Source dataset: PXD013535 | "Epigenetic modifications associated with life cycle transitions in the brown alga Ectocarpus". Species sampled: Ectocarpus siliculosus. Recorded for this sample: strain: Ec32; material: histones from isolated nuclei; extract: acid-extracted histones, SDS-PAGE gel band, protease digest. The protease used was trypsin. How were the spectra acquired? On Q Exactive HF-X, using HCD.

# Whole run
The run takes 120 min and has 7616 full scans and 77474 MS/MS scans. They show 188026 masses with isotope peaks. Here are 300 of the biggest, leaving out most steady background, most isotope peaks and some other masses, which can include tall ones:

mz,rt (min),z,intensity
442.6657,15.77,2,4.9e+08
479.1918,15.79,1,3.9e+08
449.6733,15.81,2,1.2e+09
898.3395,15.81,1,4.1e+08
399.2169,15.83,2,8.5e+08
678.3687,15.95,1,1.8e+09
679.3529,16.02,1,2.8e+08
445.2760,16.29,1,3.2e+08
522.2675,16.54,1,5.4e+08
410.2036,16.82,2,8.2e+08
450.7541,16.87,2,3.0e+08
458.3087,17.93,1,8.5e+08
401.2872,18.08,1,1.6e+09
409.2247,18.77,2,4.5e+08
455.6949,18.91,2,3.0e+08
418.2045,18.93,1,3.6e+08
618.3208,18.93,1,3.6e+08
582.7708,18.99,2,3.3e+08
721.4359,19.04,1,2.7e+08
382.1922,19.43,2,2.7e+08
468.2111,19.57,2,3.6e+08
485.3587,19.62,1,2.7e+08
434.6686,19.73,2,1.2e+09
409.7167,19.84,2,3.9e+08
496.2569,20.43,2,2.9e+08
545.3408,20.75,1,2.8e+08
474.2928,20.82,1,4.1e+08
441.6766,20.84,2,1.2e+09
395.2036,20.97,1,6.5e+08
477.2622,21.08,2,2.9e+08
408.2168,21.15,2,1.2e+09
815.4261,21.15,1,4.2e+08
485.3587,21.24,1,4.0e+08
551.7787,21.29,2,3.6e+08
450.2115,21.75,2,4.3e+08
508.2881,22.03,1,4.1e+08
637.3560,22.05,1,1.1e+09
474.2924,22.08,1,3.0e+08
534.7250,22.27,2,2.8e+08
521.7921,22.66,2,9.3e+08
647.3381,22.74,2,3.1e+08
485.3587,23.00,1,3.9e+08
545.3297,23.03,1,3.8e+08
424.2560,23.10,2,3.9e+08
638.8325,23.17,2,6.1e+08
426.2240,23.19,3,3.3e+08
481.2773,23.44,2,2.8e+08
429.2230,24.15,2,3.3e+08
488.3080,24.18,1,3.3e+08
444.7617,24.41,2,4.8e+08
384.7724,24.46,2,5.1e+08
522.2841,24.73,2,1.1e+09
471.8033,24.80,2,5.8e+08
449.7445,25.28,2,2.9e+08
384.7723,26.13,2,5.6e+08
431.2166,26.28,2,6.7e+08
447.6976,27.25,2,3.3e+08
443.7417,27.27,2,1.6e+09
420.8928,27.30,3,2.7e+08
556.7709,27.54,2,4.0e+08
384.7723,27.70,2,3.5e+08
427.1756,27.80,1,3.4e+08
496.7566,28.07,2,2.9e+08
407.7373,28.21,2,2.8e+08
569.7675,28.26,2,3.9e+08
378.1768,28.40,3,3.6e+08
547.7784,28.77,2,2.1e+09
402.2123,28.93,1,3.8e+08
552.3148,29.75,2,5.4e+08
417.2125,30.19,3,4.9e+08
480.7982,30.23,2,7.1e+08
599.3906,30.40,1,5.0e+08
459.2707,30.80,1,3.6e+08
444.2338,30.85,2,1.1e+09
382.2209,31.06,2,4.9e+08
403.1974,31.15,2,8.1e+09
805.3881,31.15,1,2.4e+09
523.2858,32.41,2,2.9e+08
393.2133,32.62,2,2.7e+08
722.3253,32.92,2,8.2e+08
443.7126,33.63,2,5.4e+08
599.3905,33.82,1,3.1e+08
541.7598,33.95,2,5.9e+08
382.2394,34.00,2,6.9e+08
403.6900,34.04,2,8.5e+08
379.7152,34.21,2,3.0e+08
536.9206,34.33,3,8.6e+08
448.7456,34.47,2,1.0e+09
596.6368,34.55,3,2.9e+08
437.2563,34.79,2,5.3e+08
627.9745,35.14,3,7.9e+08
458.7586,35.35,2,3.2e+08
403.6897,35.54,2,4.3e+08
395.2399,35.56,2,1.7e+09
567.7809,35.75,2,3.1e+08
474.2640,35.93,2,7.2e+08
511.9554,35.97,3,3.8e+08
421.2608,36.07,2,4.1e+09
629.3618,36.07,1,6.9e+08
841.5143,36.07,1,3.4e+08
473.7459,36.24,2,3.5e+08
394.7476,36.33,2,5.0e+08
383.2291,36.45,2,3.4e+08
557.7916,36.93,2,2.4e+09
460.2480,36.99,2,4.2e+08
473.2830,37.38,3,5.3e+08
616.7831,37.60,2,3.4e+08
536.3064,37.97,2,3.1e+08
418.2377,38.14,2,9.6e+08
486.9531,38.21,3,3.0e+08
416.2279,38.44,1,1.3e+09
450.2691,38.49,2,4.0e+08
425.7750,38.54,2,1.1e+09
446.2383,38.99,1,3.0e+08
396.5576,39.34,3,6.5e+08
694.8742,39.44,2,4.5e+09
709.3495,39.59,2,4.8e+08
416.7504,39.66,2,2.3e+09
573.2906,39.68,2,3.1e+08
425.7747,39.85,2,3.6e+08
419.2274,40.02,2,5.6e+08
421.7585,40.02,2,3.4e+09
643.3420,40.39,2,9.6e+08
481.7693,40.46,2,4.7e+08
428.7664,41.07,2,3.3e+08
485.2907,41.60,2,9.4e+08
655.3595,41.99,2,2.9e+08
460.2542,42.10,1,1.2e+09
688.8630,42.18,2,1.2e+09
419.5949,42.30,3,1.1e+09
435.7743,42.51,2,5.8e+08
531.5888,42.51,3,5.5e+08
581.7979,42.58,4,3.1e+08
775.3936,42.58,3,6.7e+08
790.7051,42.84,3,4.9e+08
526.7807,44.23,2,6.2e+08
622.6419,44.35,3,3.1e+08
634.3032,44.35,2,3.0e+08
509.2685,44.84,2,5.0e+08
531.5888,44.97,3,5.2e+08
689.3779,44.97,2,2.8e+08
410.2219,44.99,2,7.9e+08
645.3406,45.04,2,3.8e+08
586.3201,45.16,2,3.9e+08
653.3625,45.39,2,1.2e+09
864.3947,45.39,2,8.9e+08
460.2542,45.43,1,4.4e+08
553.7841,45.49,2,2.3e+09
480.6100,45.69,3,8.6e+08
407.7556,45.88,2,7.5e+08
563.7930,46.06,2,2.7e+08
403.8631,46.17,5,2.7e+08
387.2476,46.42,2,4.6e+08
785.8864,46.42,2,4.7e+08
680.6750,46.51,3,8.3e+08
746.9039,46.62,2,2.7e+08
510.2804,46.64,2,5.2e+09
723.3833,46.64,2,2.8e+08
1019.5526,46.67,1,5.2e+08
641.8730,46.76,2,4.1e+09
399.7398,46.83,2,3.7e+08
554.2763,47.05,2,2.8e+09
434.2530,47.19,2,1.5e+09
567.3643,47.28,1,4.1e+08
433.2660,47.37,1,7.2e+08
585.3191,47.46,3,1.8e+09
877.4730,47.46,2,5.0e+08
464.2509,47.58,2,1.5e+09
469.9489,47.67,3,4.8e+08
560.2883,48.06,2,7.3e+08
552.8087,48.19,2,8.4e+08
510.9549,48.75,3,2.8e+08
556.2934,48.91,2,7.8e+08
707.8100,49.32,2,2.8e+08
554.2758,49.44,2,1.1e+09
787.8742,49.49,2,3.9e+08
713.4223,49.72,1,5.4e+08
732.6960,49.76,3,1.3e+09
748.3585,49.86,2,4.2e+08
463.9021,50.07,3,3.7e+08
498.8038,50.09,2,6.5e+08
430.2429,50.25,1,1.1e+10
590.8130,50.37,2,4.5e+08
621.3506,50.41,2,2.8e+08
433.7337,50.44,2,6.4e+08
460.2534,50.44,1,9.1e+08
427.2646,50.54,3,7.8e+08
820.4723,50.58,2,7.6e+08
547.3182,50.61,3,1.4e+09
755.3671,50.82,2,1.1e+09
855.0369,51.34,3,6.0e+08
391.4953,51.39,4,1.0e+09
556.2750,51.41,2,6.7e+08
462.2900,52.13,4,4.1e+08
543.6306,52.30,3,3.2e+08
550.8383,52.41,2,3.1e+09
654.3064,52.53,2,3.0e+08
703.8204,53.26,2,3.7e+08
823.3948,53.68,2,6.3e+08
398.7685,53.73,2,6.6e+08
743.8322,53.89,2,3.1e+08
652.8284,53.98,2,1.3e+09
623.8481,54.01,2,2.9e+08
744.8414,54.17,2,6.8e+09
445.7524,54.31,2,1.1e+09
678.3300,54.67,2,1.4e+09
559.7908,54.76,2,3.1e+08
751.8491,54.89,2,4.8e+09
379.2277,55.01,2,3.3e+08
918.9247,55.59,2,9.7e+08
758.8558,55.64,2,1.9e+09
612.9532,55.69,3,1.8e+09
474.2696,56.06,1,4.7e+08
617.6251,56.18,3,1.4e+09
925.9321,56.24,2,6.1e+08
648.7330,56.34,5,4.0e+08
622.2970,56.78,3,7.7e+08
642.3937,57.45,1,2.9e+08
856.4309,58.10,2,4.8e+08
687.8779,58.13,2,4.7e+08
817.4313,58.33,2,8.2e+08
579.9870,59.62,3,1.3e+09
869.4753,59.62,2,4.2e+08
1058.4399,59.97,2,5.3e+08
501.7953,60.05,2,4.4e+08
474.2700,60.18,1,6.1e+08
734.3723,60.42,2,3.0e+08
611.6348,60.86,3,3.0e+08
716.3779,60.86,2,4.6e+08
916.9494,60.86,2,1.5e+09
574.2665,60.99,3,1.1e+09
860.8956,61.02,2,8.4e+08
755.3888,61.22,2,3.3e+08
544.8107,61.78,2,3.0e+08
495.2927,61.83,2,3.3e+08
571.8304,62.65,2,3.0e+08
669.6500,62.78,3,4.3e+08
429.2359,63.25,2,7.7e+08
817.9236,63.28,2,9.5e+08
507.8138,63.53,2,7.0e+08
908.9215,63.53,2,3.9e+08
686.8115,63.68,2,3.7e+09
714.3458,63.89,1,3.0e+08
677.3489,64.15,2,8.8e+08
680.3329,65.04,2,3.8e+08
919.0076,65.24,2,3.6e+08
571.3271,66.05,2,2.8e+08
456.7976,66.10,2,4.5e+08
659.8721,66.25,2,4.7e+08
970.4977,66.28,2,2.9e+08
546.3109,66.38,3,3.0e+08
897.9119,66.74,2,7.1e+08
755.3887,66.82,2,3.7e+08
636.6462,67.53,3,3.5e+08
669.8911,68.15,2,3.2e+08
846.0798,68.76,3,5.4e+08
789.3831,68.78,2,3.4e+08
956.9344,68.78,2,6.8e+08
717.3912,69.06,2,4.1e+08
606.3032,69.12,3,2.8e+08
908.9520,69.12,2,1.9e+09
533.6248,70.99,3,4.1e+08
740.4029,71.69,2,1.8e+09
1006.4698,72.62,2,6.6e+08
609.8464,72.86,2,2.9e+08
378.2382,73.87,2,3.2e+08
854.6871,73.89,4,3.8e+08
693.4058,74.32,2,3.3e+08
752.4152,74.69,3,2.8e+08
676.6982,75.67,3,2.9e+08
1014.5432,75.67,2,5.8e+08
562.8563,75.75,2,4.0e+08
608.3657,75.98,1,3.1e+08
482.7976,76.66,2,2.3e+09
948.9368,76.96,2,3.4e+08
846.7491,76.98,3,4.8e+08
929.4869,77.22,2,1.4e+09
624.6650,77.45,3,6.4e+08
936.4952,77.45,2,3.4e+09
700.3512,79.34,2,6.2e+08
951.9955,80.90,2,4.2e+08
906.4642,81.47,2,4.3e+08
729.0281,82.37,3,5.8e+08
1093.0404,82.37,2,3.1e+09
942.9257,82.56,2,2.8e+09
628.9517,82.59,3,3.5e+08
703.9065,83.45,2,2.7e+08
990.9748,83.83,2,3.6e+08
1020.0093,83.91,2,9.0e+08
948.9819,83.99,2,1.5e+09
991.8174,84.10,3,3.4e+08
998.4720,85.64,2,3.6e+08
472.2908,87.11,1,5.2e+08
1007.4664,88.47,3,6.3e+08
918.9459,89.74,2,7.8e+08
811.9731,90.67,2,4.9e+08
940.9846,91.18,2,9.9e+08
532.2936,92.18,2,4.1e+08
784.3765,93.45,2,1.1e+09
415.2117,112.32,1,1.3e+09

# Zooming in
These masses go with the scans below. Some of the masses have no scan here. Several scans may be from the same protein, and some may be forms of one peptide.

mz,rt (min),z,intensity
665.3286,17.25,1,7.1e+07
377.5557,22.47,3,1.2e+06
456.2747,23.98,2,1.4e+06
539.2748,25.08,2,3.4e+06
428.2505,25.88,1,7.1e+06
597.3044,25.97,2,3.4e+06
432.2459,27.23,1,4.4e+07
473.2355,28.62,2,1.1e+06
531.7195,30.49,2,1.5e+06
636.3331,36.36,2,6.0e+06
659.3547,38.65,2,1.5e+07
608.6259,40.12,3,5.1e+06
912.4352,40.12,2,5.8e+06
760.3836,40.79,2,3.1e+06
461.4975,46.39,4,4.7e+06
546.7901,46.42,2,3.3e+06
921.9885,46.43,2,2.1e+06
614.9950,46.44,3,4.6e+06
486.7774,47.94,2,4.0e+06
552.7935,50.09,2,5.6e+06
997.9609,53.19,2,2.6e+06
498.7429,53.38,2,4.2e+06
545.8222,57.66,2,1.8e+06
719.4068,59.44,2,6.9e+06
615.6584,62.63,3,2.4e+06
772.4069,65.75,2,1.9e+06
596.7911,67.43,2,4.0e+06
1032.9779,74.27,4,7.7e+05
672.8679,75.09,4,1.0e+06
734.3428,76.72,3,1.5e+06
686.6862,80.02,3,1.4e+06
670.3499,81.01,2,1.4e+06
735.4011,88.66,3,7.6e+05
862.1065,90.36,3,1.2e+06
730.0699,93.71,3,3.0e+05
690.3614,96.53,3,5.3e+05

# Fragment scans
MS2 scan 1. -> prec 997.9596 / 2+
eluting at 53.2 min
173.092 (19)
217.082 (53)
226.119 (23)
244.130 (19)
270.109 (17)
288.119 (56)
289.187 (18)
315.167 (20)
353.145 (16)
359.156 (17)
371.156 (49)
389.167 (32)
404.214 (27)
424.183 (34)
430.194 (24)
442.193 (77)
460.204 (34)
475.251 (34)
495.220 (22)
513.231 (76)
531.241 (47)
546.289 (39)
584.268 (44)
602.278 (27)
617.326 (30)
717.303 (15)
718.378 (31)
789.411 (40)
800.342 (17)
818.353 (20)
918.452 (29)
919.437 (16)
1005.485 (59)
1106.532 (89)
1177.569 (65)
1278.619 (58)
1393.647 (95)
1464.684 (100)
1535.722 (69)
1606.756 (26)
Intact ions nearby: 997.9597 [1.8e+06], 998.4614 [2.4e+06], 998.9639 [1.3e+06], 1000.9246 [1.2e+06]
Ions assigned:
289.187: y3
404.214: y4
475.251: y5
546.289: y6
617.326: y7
718.378: y8
789.411: y9
918.452: y10
1005.485: y11
1106.532: y12
1177.569: y13
1278.619: y14
1393.647: y15
1464.684: y16
1535.722: y17
1606.756: y18
217.082: b2
288.119: b3
389.167: b4
460.204: b5
531.241: b6
602.278: b7
717.303: b8
818.353: b9
270.109: b3-H2O
371.156: b4-H2O
442.193: b5-H2O
513.231: b6-H2O
584.268: b7-H2O
800.342: b9-H2O
173.092: internal-AT
226.119: internal-ATA-H2O
244.130: internal-ATA
315.167: internal-ATAA
359.156: internal-AADT
Assignment: SEATAAADTATSEATAAADAAK
Confidence in the match: 0.99
Source protein: Uncharacterized protein (Esi_0092_0038, D7G8V5)

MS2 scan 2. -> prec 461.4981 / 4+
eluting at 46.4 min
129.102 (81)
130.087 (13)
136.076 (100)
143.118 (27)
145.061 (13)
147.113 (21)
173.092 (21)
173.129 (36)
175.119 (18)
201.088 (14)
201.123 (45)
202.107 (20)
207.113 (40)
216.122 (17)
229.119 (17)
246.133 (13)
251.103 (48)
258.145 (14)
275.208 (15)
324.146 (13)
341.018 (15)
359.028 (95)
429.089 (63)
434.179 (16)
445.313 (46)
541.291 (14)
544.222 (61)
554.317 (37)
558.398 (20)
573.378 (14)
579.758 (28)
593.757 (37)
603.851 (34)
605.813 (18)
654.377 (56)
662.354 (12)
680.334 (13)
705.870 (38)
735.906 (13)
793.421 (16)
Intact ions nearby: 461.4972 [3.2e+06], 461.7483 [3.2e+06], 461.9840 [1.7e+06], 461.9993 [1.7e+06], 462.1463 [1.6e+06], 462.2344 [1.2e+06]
Ions assigned:
147.113: y1
207.113: y3^2
554.317: y10^2
603.851: y11^2
654.377: y12^2
735.906: y13^2
793.421: y14^2
145.061: b2
258.145: b3
129.102: y1-H2O
130.087: y1-NH3
136.076: immonium Y
Assignment: SGLDYTVVRPGALTHEK
Confidence in the match: 0.99
Source protein: NAD(P)-binding domain-containing protein (Esi_0087_0047, D7G863)

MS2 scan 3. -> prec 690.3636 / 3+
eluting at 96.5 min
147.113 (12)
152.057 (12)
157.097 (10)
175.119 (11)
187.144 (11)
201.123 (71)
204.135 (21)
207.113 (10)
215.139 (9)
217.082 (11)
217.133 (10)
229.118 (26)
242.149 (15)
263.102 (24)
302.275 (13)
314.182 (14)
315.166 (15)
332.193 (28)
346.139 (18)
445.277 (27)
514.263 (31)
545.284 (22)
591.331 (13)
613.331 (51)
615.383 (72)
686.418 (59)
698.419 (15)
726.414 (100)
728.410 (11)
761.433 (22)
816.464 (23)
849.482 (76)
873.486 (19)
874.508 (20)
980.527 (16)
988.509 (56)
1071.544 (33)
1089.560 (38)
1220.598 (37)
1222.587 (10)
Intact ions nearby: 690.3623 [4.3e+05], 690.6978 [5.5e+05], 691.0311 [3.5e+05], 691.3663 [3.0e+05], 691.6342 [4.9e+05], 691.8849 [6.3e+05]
Ions assigned:
147.113: y1
204.135: y2
332.193: y3
445.277: y4
615.383: y6
686.418: y7
849.482: y8
980.527: y9
514.263: b4
613.331: b5
726.414: b6
873.486: b7
988.509: b8
1089.560: b9
545.284: b9^2
1220.598: b10
314.182: y3-H2O
315.166: y3-NH3
1071.544: b9-H2O
698.419: a6
217.082: internal-DT
242.149: internal-LQ
263.102: internal-FD
Assignment: RLEDVIFDTMYAGLLQGK
Confidence in the match: 0.99
Source protein: PCI domain-containing protein (Esi_0279_0034, D7FUU8)

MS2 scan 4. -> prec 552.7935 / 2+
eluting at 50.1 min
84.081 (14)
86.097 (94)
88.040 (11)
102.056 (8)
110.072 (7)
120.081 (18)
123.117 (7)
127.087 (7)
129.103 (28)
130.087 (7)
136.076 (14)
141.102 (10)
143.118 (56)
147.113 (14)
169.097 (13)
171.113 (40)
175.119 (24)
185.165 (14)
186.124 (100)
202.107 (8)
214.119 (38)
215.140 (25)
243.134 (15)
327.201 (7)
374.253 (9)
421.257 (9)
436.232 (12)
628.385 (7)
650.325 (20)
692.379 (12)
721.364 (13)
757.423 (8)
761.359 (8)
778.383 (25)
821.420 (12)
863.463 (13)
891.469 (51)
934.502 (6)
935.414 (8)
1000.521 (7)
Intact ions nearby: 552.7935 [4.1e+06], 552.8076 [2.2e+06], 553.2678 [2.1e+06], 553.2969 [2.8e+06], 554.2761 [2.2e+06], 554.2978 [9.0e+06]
Ions assigned:
175.119: y1
421.257: y3
650.325: y5
778.383: y6
891.469: y7
214.119: b2
327.201: b3
761.359: y6-NH3
186.124: a2
86.097: immonium L/I
88.040: immonium D
120.081: immonium F
Assignment: NVLQNDFVR
Confidence in the match: 0.99
Source protein: asparagine--tRNA ligase (ASNRS, D7FLN1)

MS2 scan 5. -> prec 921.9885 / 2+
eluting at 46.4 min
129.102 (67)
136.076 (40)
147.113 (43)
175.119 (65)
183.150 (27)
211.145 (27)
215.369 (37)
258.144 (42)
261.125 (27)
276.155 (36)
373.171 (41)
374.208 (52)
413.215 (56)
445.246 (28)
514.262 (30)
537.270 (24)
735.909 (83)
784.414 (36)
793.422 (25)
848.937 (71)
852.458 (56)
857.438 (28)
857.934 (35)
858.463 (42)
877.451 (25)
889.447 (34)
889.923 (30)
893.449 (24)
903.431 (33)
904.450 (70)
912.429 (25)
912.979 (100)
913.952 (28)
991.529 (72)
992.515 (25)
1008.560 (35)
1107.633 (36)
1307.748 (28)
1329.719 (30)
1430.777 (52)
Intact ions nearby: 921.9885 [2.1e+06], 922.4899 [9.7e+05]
The same neutral mass as scan 2, at another charge and at about the same time. The peaks in common include that scan's b3, y1, y13^2 and y14^2.
Ions assigned:
147.113: y1
276.155: y2
413.215: y3
514.262: y4
852.458: y8
1008.560: y9
1107.633: y10
1307.748: y12
735.909: y13^2
793.422: y14^2
258.144: b3
373.171: b4
991.529: b9
1329.719: b13
1430.777: b14
784.414: b15^2
848.937: b16^2
129.102: y1-H2O
912.979: precursor-H2O^2
136.076: immonium Y
Assignment: SGLDYTVVRPGALTHEK
Confidence in the match: 0.99
Source protein: NAD(P)-binding domain-containing protein (Esi_0087_0047, D7G863)

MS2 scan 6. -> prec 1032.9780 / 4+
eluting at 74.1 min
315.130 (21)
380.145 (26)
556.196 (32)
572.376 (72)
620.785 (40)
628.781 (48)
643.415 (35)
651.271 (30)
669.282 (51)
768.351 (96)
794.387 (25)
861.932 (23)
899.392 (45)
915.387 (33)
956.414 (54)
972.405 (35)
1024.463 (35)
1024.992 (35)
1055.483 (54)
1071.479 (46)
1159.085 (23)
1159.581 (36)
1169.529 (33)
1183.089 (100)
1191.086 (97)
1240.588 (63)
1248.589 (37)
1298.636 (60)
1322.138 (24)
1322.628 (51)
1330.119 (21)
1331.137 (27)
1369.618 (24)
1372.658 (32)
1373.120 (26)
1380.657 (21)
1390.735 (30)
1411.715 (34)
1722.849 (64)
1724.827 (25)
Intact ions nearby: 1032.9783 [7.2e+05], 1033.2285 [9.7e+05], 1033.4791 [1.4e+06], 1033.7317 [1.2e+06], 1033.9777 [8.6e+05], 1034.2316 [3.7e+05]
Ions assigned: -
Assignment: no confident match

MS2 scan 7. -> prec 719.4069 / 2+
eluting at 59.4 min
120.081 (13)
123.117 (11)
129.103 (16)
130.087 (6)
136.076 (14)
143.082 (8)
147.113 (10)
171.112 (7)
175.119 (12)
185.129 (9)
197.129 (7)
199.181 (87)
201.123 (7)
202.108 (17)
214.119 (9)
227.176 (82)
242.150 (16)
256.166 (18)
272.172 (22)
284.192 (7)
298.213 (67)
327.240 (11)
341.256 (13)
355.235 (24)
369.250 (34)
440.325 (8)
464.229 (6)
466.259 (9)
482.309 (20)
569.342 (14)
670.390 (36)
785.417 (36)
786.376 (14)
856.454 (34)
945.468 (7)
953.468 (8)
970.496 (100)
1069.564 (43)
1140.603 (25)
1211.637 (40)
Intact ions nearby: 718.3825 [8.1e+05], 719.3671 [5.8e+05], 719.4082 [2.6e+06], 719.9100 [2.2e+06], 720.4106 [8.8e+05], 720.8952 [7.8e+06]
Ions assigned:
175.119: y1
272.172: y2
482.309: y4
569.342: y5
670.390: y6
785.417: y7
856.454: y8
970.496: y9
1069.564: y10
1140.603: y11
1211.637: y12
227.176: b2
298.213: b3
369.250: b4
953.468: y9-NH3
199.181: a2
341.256: a4
143.082: internal-AA
171.112: internal-AV
185.129: internal-LA
214.119: internal-VN
242.150: internal-AAV
256.166: internal-LAA
355.235: internal-LAAV
Assignment: LLAAVNADTSPLPR
Confidence in the match: 0.99
Source protein: NAD(P)-binding domain-containing protein (Esi_0087_0047, D7G863)

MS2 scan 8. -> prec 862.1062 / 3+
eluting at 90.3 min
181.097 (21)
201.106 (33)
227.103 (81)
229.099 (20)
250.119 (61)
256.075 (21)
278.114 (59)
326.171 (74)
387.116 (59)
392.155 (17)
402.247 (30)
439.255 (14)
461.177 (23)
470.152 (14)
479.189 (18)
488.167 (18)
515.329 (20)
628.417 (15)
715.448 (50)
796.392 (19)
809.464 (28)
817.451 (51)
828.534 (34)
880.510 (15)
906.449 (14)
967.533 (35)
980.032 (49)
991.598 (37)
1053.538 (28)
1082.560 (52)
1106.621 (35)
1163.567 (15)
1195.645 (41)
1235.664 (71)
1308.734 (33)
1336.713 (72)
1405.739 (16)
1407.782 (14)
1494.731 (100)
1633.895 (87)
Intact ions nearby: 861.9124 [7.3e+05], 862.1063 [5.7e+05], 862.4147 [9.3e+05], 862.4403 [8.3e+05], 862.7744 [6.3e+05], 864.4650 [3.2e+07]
Ions assigned:
809.464: y7
967.533: y9
1082.560: y10
1195.645: y11
1308.734: y12
1633.895: y15
817.451: y15^2
980.032: y18^2
278.114: b2
392.155: b3
479.189: b4
461.177: b4-H2O
250.119: a2
326.171: internal-PEV
439.255: internal-PEVL
Assignment: NYNSFPEVPEVLLDSAGELHVVR
Confidence in the match: 0.99
Source protein: Orn/DAP/Arg decarboxylase 2 C-terminal domain-containing protein (Esi_0337_0035, D7FY10)
Further peaks fit a co-eluting peptide: MPC[Carbamidomethyl]TEDYLSLILNR, 2+, precursor 862.92. Ions: b2 229.099, y3 402.247, y4 515.329, y5 628.417, y6 715.448, y7 828.534, y8 991.598, y9 1106.621, y10 1235.664, y11 1336.713

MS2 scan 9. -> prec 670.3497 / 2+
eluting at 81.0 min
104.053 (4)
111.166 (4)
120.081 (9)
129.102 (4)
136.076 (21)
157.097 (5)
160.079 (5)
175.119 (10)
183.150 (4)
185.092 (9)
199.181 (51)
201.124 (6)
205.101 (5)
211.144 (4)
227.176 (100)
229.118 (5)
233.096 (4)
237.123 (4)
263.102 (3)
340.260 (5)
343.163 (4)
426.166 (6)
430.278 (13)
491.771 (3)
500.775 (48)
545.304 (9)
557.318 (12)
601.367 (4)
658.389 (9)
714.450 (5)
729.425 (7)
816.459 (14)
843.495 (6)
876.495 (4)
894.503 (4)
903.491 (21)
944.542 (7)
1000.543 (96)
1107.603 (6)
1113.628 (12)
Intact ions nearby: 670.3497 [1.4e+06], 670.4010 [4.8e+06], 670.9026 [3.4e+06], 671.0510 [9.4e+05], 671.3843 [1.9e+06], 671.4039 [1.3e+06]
Ions assigned:
175.119: y1
601.367: y5
714.450: y6
843.495: y7
944.542: y8
1107.603: y9
233.096: b2
545.304: y9-H2O^2
205.101: a2
104.053: immonium M
136.076: immonium Y
Assignment: MTYTELVDLVR
Confidence in the match: 0.90
Source protein: asparagine--tRNA ligase (ASNRS, D7FLN1)
Further peaks fit a co-eluting peptide: ILLPSSALDALAR, 2+, precursor 670.40. Ions: b2 227.176, b3 340.260, y4 430.278, y6 658.389, y7 729.425, y8 816.459, y9 903.491, y10 1000.543, y11 1113.628

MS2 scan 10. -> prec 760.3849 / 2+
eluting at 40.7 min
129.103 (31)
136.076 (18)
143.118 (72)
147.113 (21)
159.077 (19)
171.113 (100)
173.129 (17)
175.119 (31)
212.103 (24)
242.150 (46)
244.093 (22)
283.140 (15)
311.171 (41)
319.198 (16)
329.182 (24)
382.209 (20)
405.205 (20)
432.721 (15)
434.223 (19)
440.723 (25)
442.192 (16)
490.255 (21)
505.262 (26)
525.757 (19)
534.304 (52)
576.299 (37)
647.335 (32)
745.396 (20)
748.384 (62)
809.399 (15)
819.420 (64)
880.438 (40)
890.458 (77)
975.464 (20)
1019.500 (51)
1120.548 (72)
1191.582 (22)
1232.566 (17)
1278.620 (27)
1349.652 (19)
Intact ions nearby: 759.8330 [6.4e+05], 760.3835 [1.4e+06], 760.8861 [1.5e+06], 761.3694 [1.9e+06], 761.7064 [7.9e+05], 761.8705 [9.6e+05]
Ions assigned:
147.113: y1
319.198: y3
434.223: y4
505.262: y5
576.299: y6
647.335: y7
748.384: y8
819.420: y9
890.458: y10
1019.500: y11
1120.548: y12
1191.582: y13
1278.620: y14
1349.652: y15
171.113: b2
242.150: b3
329.182: b4
129.103: y1-H2O
311.171: b4-H2O
382.209: b5-H2O
143.118: a2
159.077: internal-AS
Assignment: AVASATEAATAAADTAK
Confidence in the match: 0.99
Source protein: Uncharacterized protein (Esi_0092_0038, D7G8V5)

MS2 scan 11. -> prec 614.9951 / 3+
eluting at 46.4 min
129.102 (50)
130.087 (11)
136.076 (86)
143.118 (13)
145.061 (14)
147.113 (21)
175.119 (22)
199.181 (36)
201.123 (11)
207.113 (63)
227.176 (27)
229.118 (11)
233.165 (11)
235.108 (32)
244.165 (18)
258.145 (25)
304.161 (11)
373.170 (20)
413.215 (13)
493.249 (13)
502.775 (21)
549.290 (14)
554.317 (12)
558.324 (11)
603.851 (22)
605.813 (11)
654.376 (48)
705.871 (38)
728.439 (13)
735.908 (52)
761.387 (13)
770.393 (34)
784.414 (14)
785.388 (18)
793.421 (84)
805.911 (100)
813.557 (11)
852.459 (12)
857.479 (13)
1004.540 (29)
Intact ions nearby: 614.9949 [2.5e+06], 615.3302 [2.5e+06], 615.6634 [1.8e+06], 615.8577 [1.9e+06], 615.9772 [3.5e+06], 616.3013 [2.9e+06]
Same neutral mass as scan 2, at another charge and at about the same time. Shared peaks include scan 2's b3, y1, y3^2, y10^2, y11^2, y12^2, y13^2 and y14^2.
Ions assigned:
147.113: y1
413.215: y3
207.113: y3^2
852.459: y8
554.317: y10^2
603.851: y11^2
654.376: y12^2
735.908: y13^2
793.421: y14^2
145.061: b2
258.145: b3
373.170: b4
784.414: b15^2
129.102: y1-H2O
130.087: y1-NH3
201.123: internal-TV
229.118: internal-LD
136.076: immonium Y
Assignment: SGLDYTVVRPGALTHEK
Confidence in the match: 0.99
Source protein: NAD(P)-binding domain-containing protein (Esi_0087_0047, D7G863)

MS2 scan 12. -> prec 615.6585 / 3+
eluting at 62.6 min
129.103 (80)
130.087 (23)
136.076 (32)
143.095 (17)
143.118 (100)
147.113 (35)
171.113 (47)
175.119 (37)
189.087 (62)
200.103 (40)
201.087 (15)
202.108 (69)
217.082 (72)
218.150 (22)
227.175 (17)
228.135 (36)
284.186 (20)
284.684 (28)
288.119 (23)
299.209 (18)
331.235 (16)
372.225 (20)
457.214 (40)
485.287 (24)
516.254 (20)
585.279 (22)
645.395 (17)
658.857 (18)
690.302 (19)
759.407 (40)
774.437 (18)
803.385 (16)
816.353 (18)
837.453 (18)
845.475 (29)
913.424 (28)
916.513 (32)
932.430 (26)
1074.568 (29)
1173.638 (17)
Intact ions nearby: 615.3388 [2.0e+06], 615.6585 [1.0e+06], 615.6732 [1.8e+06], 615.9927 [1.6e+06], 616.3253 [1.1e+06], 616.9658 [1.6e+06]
Ions assigned:
147.113: y1
645.395: y6
774.437: y7
845.475: y8
916.513: y9
658.857: y13^2
217.082: b2
288.119: b3
129.103: y1-H2O
130.087: y1-NH3
189.087: a2
Assignment: SEAQIAESLAAEAAEVKK
Confidence in the match: 0.90
Source protein: PCI domain-containing protein (Esi_0279_0034, D7FUU8)
Further peaks fit a co-eluting peptide: GLGVGSSLVEEDKLELAK, 3+, precursor 615.34. Ions: b2 171.113, y2 218.150, b3 228.135, y3 331.235, y9 1074.568, y10 1173.638

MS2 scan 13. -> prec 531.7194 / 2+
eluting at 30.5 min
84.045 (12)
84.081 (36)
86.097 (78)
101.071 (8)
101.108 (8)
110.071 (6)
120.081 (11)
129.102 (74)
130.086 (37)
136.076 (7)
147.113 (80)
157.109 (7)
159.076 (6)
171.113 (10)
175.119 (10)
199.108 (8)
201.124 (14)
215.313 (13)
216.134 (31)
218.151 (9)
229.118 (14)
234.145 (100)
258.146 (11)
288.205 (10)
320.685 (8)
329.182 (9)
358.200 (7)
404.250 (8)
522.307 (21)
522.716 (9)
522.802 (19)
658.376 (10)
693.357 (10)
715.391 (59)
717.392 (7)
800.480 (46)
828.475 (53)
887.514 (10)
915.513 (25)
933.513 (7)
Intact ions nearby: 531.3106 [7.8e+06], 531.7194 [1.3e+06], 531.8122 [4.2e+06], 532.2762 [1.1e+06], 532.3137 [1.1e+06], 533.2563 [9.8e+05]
Ions assigned: -
Assignment: not identified

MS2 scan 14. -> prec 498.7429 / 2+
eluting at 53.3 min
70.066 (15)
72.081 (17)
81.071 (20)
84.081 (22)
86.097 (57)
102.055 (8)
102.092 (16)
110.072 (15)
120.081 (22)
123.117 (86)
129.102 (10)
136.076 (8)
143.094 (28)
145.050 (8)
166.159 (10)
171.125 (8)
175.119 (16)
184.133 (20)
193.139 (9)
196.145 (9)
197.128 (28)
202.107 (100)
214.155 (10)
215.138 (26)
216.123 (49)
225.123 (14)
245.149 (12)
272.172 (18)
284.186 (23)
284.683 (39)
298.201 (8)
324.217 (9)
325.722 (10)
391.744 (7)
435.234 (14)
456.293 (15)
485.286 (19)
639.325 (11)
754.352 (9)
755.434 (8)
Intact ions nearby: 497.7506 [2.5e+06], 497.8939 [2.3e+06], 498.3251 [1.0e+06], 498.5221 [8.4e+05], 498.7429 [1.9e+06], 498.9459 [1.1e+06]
Ions assigned:
175.119: y1
272.172: y2
435.234: y3
639.325: y5
754.352: y6
225.123: b2-H2O
102.055: a1
215.138: a2
70.066: immonium P
86.097: immonium L/I
120.081: immonium F
136.076: immonium Y
Assignment: ELDGFYPR
Confidence in the match: 0.99
Source protein: NAD(P)-binding domain-containing protein (Esi_0087_0047, D7G863)

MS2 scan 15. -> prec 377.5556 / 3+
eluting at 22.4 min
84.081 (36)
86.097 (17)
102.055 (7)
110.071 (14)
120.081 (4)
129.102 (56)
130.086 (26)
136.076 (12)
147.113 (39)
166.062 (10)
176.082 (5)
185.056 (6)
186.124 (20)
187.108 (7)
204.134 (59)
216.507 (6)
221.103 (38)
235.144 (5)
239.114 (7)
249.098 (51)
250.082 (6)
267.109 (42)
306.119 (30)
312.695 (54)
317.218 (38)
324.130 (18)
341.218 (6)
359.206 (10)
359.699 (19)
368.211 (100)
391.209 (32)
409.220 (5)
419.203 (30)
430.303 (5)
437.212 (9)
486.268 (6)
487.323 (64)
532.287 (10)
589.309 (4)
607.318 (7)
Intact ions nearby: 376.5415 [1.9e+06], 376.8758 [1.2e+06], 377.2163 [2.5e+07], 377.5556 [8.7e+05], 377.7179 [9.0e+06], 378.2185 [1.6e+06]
Ions assigned: -
Assignment: no confident match
Seems to contain ions of: EHGILGK, 2+, precursor 377.22. Ions: y1 147.113, y2 204.134, b2 267.109, y3 317.218, b3 324.130, y4 430.303, b4 437.212, y5 487.323, b6 607.318

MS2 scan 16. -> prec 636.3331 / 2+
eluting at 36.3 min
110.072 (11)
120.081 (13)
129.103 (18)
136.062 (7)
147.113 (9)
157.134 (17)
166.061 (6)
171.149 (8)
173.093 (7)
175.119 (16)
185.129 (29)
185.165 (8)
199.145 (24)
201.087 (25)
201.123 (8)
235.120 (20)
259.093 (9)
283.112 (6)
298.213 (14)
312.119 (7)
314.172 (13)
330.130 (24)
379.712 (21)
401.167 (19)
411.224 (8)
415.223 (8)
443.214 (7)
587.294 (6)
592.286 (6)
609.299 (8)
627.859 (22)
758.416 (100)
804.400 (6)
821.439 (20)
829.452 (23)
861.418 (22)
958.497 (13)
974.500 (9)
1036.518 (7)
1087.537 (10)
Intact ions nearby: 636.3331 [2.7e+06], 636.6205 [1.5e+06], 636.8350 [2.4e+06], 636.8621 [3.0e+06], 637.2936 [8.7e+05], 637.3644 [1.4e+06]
Ions assigned:
175.119: y1
758.416: y8
379.712: y8^2
829.452: y9
958.497: y10
1087.537: y11
185.129: b2
314.172: b3
443.214: b4
157.134: a2
173.093: internal-AE-CO
201.087: internal-AE
259.093: internal-EE
312.119: internal-AEE-H2O
330.130: internal-AEE
401.167: internal-AEEA
Assignment: IAEEAPGSSVGVR
Confidence in the match: 0.90
Source protein: Orn/DAP/Arg decarboxylase 2 C-terminal domain-containing protein (Esi_0337_0035, D7FY10)

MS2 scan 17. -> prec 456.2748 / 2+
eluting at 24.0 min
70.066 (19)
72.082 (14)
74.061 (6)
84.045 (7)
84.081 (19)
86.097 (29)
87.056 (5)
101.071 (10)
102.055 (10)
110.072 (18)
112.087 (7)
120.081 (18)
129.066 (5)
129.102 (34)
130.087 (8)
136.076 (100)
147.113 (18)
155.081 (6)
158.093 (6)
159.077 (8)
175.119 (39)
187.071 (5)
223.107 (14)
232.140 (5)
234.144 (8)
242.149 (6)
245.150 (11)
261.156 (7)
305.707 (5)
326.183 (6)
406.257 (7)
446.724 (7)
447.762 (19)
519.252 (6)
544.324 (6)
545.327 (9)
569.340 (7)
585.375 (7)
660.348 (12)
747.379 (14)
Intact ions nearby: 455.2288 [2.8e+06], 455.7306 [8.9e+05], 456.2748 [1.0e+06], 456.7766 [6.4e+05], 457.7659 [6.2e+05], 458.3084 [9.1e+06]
Ions assigned:
175.119: y1
569.340: b5
158.093: y1-NH3
326.183: y3-NH3
447.762: precursor-NH3^2
70.066: immonium P
72.082: immonium V
84.045: immonium E-H2O
86.097: immonium L/I
102.055: immonium E
112.087: immonium R-NH3
Assignment: RLEVAPAR
Confidence in the match: 0.90
Source protein: asparagine--tRNA ligase (ASNRS, D7FLN1)

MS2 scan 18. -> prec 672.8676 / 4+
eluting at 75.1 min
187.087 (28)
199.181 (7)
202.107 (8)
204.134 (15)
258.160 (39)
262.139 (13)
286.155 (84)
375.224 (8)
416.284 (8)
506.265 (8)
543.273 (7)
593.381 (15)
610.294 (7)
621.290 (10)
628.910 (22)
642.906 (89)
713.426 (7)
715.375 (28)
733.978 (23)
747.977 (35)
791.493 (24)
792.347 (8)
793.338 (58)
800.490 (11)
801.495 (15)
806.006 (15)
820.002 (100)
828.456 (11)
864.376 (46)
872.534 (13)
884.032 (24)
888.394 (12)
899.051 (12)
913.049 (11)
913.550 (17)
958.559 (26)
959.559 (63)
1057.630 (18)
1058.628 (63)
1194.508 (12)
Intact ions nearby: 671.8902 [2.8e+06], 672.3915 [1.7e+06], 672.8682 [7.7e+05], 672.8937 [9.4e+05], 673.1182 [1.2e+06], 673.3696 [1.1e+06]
Ions assigned: -
Assignment: no reliable match

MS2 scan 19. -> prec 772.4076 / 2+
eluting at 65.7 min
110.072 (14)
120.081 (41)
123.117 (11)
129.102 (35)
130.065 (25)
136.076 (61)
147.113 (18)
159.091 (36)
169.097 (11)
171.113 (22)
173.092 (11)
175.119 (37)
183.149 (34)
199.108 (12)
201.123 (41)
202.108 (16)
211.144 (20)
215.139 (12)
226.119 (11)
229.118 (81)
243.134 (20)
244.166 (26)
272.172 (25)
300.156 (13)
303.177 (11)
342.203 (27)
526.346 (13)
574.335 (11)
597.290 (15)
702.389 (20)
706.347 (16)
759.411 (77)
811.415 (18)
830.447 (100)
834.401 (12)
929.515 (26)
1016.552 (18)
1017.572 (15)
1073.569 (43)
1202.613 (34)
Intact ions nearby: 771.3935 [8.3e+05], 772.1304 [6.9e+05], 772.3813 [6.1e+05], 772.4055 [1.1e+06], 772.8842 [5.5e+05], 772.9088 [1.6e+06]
Ions assigned:
175.119: y1
303.177: y3
574.335: y6
702.389: y8
759.411: y9
830.447: y10
929.515: y11
1016.552: y12
1073.569: y13
1202.613: y14
229.118: b2
342.203: b3
597.290: b6-H2O
201.123: a2
171.113: internal-VA
215.139: internal-IE-CO
243.134: internal-IE
300.156: internal-IEG
Assignment: DLIEGSVAGGAASLGAR
Confidence in the match: 0.99
Source protein: asparagine--tRNA ligase (ASNRS, D7FLN1)

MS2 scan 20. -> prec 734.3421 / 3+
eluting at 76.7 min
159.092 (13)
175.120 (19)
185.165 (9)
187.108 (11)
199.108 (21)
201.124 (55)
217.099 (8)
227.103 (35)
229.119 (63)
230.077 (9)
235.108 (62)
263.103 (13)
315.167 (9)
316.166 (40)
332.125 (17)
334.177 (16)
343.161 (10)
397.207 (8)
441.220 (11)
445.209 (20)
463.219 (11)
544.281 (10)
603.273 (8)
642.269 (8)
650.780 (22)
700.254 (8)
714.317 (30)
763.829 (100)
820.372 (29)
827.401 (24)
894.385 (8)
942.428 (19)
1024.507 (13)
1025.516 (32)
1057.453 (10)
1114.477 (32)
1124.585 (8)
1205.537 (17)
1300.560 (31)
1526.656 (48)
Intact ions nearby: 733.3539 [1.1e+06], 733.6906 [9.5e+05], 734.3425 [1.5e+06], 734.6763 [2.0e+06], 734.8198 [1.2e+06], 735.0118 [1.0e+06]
Ions assigned:
175.120: y1
441.220: y3
714.317: y6
827.401: y7
942.428: y8
1057.453: y9
1114.477: y10
1300.560: y11
650.780: y11^2
1526.656: y13
763.829: y13^2
820.372: y14^2
229.119: b2
463.219: b4
642.269: y11-NH3^2
445.209: b4-H2O
544.281: b5-H2O
201.124: a2
187.108: internal-SV
199.108: internal-PE-CO
217.099: internal-FS-H2O
227.103: internal-PE
235.108: internal-FS
316.166: internal-FSV-H2O
334.177: internal-FSV
700.254: internal-PEWGDD
159.092: immonium W
Assignment: VEFSVIPEWGDDLGSEHER
Confidence in the match: 0.99
Source protein: asparagine--tRNA ligase (ASNRS, D7FLN1)

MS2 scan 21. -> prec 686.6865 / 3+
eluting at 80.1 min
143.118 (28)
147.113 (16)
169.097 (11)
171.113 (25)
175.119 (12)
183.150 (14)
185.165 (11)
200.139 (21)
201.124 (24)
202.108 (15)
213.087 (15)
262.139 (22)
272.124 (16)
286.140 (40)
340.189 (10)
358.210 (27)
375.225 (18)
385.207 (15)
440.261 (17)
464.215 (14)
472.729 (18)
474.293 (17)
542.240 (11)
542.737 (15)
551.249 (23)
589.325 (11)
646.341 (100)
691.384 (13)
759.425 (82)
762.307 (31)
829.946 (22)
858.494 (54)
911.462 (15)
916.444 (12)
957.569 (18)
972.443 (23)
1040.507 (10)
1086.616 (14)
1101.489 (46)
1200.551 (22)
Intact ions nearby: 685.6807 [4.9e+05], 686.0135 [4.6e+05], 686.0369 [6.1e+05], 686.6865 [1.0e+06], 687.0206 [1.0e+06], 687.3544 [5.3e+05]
Ions assigned:
147.113: y1
262.139: y2
375.225: y3
474.293: y4
589.325: y5
646.341: y6
759.425: y7
858.494: y8
957.569: y9
1086.616: y10
762.307: b7
972.443: b9
1101.489: b10
551.249: b10^2
1200.551: b11
542.240: b10-H2O^2
542.737: b10-NH3^2
143.118: internal-LG-CO
171.113: internal-LG
272.124: internal-GDV
286.140: internal-LGD
340.189: internal-PIE
385.207: internal-VLGD
Assignment: KEEM[Oxidation]GNGPIEVVLGDVLDK
Confidence in the match: 0.99
Source protein: NAD(P)-binding domain-containing protein (Esi_0087_0047, D7G863)

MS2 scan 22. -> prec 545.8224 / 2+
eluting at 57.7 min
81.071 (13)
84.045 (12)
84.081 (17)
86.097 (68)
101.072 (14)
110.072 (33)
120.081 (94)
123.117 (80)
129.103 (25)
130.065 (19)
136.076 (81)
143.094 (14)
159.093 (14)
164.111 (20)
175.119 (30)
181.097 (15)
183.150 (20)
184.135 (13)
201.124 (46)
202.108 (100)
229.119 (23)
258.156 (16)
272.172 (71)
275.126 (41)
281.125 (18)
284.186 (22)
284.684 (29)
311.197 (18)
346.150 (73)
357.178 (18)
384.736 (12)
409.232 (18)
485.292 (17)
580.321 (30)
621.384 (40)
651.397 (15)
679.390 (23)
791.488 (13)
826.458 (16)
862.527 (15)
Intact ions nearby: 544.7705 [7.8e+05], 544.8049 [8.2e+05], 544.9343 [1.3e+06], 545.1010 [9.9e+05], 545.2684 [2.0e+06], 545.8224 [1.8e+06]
Ions assigned:
175.119: y1
621.384: y5
311.197: y5^2
791.488: y7
862.527: y8
229.119: b2
357.178: b4
201.124: a2
86.097: immonium L/I
110.072: immonium H
Assignment: DLAGLPHVLR
Confidence in the match: 0.99
Source protein: asparagine--tRNA ligase (ASNRS, D7FLN1)

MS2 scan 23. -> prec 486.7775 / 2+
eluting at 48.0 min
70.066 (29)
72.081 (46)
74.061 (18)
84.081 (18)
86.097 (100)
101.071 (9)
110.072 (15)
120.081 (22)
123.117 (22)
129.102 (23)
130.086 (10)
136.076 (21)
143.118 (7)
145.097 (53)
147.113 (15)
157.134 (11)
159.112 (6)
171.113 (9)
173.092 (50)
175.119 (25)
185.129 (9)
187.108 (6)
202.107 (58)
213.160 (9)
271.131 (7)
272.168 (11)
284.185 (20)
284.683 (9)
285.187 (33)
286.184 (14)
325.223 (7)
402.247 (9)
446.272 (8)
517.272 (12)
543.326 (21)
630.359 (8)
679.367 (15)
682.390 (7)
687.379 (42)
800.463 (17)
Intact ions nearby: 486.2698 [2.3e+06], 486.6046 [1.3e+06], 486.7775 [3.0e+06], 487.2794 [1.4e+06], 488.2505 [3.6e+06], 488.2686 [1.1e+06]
Ions assigned:
175.119: y1
402.247: y3
517.272: y4
630.359: y5
687.379: y6
800.463: y7
173.092: b2
74.061: a1
145.097: a2
143.118: internal-LG-CO
157.134: internal-AL-CO
171.113: internal-LG
185.129: internal-AL
86.097: immonium L/I
Assignment: TALGIDNIR
Confidence in the match: 0.99
Source protein: PCI domain-containing protein (Esi_0279_0034, D7FUU8)

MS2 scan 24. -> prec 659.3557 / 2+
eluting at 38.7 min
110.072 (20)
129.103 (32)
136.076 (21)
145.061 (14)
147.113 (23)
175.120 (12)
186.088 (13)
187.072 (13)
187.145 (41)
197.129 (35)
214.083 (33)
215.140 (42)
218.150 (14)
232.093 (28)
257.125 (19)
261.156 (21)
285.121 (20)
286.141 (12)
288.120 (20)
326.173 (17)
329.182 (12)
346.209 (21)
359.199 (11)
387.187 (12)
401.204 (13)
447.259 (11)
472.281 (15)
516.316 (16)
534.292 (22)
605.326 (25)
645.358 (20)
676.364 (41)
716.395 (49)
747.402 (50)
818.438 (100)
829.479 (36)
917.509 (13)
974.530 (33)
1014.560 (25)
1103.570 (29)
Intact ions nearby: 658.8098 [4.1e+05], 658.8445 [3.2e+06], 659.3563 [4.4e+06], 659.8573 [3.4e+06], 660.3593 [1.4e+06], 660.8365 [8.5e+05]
Ions assigned:
147.113: y1
261.156: y2
447.259: y4
534.292: y5
605.326: y6
676.364: y7
747.402: y8
818.438: y9
917.509: y10
974.530: y11
1103.570: y12
215.140: b2
401.204: b4
129.103: y1-H2O
197.129: b2-H2O
326.173: b3-H2O
187.145: a2
187.072: internal-EG
286.141: internal-EGV
288.120: internal-TEG
387.187: internal-TEGV
Assignment: LTEGVAAAASSVNK
Confidence in the match: 0.99
Source protein: Uncharacterized protein (Esi_0092_0038, D7G8V5)

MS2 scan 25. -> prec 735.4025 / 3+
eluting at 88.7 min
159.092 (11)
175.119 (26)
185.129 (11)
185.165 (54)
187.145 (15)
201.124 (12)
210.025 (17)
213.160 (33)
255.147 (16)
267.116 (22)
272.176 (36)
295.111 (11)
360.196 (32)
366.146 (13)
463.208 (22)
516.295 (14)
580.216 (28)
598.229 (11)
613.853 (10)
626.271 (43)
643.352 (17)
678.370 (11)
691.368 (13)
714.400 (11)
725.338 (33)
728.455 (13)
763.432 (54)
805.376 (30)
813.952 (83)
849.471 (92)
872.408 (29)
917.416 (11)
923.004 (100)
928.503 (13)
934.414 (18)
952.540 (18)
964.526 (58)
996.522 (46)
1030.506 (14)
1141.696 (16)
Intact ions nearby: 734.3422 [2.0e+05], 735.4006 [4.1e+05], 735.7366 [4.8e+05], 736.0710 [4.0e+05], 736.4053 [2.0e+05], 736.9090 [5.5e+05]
Ions assigned:
175.119: y1
272.176: y2
516.295: y4
728.455: y6
613.853: y10^2
678.370: y11^2
763.432: y13^2
813.952: y14^2
923.004: y16^2
996.522: y17^2
213.160: b2
360.196: b3
255.147: y2-NH3
964.526: y17-CH4SO^2
185.165: a2
267.116: internal-M[Oxidation]F-CO
295.111: internal-M[Oxidation]F
366.146: internal-M[Oxidation]FA
Assignment: LVM[Oxidation]FATGIENIRDVIPFPR
Confidence in the match: 0.99
Source protein: asparagine--tRNA ligase (ASNRS, D7FLN1)

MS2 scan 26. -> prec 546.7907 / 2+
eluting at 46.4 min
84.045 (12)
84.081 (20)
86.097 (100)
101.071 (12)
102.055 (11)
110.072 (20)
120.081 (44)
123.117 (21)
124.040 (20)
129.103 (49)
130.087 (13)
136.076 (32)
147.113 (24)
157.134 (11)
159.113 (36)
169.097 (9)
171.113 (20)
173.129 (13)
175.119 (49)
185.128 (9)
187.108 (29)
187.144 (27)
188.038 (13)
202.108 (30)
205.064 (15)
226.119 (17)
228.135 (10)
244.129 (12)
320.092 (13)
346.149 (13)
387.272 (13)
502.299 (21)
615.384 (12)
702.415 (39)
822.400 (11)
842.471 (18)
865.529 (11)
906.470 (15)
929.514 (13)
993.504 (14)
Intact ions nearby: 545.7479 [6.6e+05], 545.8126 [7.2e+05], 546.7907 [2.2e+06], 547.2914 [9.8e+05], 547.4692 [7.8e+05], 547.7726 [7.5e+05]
Ions assigned:
175.119: y1
387.272: y3
502.299: y4
615.384: y5
702.415: y6
906.470: y8
993.504: y9
187.108: b2
244.129: b3
842.471: y8-CH4SO
169.097: b2-H2O
226.119: b3-H2O
159.113: a2
205.064: internal-GM[Oxidation]
86.097: immonium L/I
Assignment: VSGM[Oxidation]SLDLVR
Confidence in the match: 0.98
Source protein: Orn/DAP/Arg decarboxylase 2 C-terminal domain-containing protein (Esi_0337_0035, D7FY10)

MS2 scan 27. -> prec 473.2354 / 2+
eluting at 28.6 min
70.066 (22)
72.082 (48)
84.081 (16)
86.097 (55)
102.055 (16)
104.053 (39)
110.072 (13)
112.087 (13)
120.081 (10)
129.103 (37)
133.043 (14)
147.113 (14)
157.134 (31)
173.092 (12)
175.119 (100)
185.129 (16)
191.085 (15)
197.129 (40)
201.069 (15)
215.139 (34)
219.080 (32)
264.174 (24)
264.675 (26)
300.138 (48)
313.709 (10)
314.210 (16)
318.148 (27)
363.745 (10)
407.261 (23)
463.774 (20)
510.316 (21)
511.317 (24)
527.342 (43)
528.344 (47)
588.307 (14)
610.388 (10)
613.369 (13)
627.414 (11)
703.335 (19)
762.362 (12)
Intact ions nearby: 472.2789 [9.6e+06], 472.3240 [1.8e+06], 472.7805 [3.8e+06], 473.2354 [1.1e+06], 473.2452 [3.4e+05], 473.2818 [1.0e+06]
Ions assigned:
175.119: y1
588.307: y5
703.335: y6
102.055: a1
215.139: a2
86.097: immonium L/I
112.087: immonium R-NH3
Assignment: EIDGNIER
Confidence in the match: 0.65
Source protein: Pinin/SDK/MemA protein domain-containing protein (Esi_0033_0057, D7FXJ8), if the peptide is right

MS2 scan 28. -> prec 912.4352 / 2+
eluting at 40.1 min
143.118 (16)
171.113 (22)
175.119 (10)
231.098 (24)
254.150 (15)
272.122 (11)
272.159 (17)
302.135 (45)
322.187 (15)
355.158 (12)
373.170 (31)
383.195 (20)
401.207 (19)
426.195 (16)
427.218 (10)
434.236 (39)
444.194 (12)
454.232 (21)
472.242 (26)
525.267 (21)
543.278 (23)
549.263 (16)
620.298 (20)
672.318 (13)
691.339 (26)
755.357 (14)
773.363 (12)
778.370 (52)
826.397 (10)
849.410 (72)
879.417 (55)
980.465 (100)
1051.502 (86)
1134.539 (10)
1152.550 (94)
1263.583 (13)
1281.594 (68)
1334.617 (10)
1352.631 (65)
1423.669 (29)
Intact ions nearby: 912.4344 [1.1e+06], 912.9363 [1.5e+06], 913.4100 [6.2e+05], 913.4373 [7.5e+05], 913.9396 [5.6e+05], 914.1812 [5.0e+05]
Ions assigned:
175.119: y1
434.236: y4
549.263: y5
620.298: y6
691.339: y7
778.370: y8
879.417: y9
980.465: y10
1051.502: y11
1152.550: y12
1281.594: y13
1352.631: y14
1423.669: y15
171.113: b2
272.159: b3
401.207: b4
472.242: b5
543.278: b6
672.318: b7
773.363: b8
1134.539: y12-H2O
1263.583: y13-H2O
1334.617: y14-H2O
254.150: b3-H2O
383.195: b4-H2O
454.232: b5-H2O
525.267: b6-H2O
755.357: b8-H2O
826.397: b9-H2O
143.118: a2
231.098: internal-TE
272.122: internal-EAA
302.135: internal-TEA
373.170: internal-TEAA
Assignment: AVTEAAETATTSAADTASR
Confidence in the match: 0.99
Source protein: Uncharacterized protein (Esi_0092_0038, D7G8V5)

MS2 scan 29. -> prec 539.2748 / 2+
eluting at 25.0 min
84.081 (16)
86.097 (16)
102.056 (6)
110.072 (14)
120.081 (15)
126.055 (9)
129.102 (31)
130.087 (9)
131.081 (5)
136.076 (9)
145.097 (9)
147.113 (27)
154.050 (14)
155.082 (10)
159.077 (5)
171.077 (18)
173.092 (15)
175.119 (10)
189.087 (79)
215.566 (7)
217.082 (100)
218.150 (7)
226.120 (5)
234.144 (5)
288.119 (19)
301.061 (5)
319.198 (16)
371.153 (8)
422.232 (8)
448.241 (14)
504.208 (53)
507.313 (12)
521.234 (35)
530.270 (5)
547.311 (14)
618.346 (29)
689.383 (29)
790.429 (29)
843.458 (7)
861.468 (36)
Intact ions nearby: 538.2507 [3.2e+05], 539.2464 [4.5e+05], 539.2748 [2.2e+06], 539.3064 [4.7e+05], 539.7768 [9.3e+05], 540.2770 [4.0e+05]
Ions assigned:
147.113: y1
218.150: y2
319.198: y3
448.241: y4
547.311: y5
618.346: y6
689.383: y7
790.429: y8
861.468: y9
217.082: b2
288.119: b3
129.102: y1-H2O
130.087: y1-NH3
843.458: y9-H2O
422.232: y9-H2O^2
371.153: b4-H2O
189.087: a2
530.270: precursor-H2O^2
145.097: internal-AT-CO
155.082: internal-AT-H2O
173.092: internal-AT
84.081: immonium K-NH3
102.056: immonium E
Assignment: SEATAAVETAK
Confidence in the match: 0.99
Source protein: Uncharacterized protein (Esi_0092_0038, D7G8V5)

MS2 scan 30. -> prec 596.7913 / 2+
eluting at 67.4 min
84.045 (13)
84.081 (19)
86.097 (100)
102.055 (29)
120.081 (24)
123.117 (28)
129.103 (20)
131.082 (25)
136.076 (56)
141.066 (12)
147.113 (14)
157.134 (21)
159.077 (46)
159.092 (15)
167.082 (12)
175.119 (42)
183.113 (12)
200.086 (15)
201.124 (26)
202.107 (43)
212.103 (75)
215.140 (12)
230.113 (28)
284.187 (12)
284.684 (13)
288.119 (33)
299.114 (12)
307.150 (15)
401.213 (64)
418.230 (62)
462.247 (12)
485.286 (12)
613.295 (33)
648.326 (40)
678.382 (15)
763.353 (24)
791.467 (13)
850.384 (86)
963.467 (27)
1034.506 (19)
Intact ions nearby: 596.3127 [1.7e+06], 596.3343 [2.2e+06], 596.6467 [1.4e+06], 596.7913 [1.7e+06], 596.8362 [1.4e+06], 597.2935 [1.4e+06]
Ions assigned:
175.119: y1
462.247: y3
648.326: y4
763.353: y5
850.384: y6
963.467: y7
1034.506: y8
159.077: b2
230.113: b3
141.066: b2-H2O
212.103: b3-H2O
131.082: a2
183.113: internal-LS-H2O
201.124: internal-LS
86.097: immonium L/I
159.092: immonium W
Assignment: ASALSDWWTR
Confidence in the match: 0.99
Source protein: NAD(P)-binding domain-containing protein (Esi_0087_0047, D7G863)

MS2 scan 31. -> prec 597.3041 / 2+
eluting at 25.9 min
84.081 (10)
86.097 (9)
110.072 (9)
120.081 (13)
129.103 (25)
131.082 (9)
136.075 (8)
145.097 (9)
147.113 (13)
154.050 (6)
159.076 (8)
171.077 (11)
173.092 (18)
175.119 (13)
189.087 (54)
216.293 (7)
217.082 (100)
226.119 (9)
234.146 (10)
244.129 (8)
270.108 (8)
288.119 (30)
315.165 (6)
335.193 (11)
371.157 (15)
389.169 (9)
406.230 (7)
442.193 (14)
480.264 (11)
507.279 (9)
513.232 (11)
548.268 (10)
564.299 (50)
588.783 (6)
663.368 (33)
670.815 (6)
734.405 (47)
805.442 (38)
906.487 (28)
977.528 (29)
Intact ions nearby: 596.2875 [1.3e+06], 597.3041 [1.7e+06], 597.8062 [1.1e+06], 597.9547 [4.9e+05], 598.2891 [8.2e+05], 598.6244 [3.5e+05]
Ions assigned:
147.113: y1
234.146: y2
335.193: y3
406.230: y4
507.279: y5
564.299: y6
663.368: y7
734.405: y8
805.442: y9
906.487: y10
977.528: y11
217.082: b2
288.119: b3
389.169: b4
129.103: y1-H2O
480.264: y11-H2O^2
270.108: b3-H2O
371.157: b4-H2O
442.193: b5-H2O
513.232: b6-H2O
189.087: a2
131.082: internal-GT-CO
145.097: internal-AT-CO
159.076: internal-GT
173.092: internal-AT
226.119: internal-ATA-H2O
244.129: internal-ATA
315.165: internal-ATAA
84.081: immonium K-NH3
Assignment: SEATAAVGTATSK
Confidence in the match: 0.99
Source protein: Uncharacterized protein (Esi_0092_0038, D7G8V5)

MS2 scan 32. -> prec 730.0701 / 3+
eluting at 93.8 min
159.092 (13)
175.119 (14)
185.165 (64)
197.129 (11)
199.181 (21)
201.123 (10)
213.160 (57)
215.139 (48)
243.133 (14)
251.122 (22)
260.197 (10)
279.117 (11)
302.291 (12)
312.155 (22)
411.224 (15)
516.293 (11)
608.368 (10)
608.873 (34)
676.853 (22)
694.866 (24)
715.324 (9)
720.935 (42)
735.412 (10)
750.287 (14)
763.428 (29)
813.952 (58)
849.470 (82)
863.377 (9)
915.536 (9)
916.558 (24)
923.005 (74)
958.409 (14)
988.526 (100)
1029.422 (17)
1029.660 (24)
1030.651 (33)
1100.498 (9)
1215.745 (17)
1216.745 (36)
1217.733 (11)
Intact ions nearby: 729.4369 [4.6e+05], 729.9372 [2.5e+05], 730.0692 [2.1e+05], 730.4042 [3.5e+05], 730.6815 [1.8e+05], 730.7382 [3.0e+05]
Compared with scan 25, this peptide measures about 16.00 Da lighter. Recurring here: that scan's b2, y1, y4, y13^2, y14^2 and y16^2. Shifted by that mass, divided by the ion's charge: that scan's y17^2 to 988.526.
Ions assigned:
175.119: y1
516.293: y4
763.428: y13^2
813.952: y14^2
849.470: y15^2
923.005: y16^2
988.526: y17^2
213.160: b2
185.165: a2
215.139: internal-IE-CO
243.133: internal-IE
251.122: internal-MF-CO
279.117: internal-MF
Assignment: LVMFATGIENIRDVIPFPR
Confidence in the match: 0.90
Source protein: asparagine--tRNA ligase (ASNRS, D7FLN1)

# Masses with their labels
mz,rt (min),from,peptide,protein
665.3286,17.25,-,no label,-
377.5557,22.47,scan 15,no label,-
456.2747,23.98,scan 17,RLEVAPAR,ASNRS
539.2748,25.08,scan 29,SEATAAVETAK,Uncharacterized protein (D7G8V5)
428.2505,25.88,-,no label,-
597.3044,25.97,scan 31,SEATAAVGTATSK,Uncharacterized protein (D7G8V5)
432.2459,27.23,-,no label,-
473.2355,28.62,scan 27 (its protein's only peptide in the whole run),EIDGNIER (uncertain),"Pinin/SDK/MemA protein domain-containing protein (D7FXJ8), if the peptide is right (rests on one peptide)"
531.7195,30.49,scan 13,no label,-
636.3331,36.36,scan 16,IAEEAPGSSVGVR,Orn/DAP/Arg decarboxylase 2 C-terminal domain-containing protein (D7FY10)
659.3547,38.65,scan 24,LTEGVAAAASSVNK,Uncharacterized protein (D7G8V5)
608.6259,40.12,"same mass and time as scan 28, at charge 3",AVTEAAETATTSAADTASR,Uncharacterized protein (D7G8V5)
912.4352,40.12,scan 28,AVTEAAETATTSAADTASR,Uncharacterized protein (D7G8V5)
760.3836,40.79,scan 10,AVASATEAATAAADTAK,Uncharacterized protein (D7G8V5)
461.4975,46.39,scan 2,SGLDYTVVRPGALTHEK,NAD(P)-binding domain-containing protein (D7G863)
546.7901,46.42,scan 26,VSGM[Oxidation]SLDLVR,Orn/DAP/Arg decarboxylase 2 C-terminal domain-containing protein (D7FY10)
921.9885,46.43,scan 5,SGLDYTVVRPGALTHEK,NAD(P)-binding domain-containing protein (D7G863)
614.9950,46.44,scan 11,SGLDYTVVRPGALTHEK,NAD(P)-binding domain-containing protein (D7G863)
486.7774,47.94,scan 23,TALGIDNIR,PCI domain-containing protein (D7FUU8)
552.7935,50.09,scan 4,NVLQNDFVR,ASNRS
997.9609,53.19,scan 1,SEATAAADTATSEATAAADAAK,Uncharacterized protein (D7G8V5)
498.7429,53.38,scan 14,ELDGFYPR,NAD(P)-binding domain-containing protein (D7G863)
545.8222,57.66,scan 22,DLAGLPHVLR,ASNRS
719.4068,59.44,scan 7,LLAAVNADTSPLPR,NAD(P)-binding domain-containing protein (D7G863)
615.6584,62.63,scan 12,SEAQIAESLAAEAAEVKK,PCI domain-containing protein (D7FUU8)
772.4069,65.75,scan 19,DLIEGSVAGGAASLGAR,ASNRS
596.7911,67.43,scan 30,ASALSDWWTR,NAD(P)-binding domain-containing protein (D7G863)
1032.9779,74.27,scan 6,no label,-
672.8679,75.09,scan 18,no label,-
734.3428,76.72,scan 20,VEFSVIPEWGDDLGSEHER,ASNRS
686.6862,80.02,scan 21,KEEM[Oxidation]GNGPIEVVLGDVLDK,NAD(P)-binding domain-containing protein (D7G863)
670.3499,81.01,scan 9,MTYTELVDLVR,ASNRS
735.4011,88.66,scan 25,LVM[Oxidation]FATGIENIRDVIPFPR,ASNRS
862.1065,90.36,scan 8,NYNSFPEVPEVLLDSAGELHVVR,Orn/DAP/Arg decarboxylase 2 C-terminal domain-containing protein (D7FY10)
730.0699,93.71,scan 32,LVMFATGIENIRDVIPFPR,ASNRS
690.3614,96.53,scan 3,RLEDVIFDTMYAGLLQGK,PCI domain-containing protein (D7FUU8)

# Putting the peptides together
- Scans 1, 10, 24, 28, 29 and 31: 6 peptides of Uncharacterized protein (Esi_0092_0038, D7G8V5). These scans cover residues 6-38 and 46-108 of its 468 residues.
- Scans 2, 5, 7, 11, 14, 21 and 30: 5 peptides of NAD(P)-binding domain-containing protein (Esi_0087_0047, D7G863). These scans cover residues 70-96, 118-127, 204-220 and 289-302 of its 332 residues.
- Scans 3, 12 and 23: 3 peptides of PCI domain-containing protein (Esi_0279_0034, D7FUU8). These scans cover residues 70-96 and 153-170 of its 218 residues.
- Scans 4, 9, 17, 19, 20, 22, 25 and 32: 7 peptides of asparagine--tRNA ligase (ASNRS, D7FLN1). These scans cover residues 186-212, 301-308, 637-656, 664-682 and 780-798 of its 805 residues.
- Scans 8, 16 and 26: 3 peptides of Orn/DAP/Arg decarboxylase 2 C-terminal domain-containing protein (Esi_0337_0035, D7FY10). These scans cover residues 16-28, 90-99 and 273-295 of its 314 residues.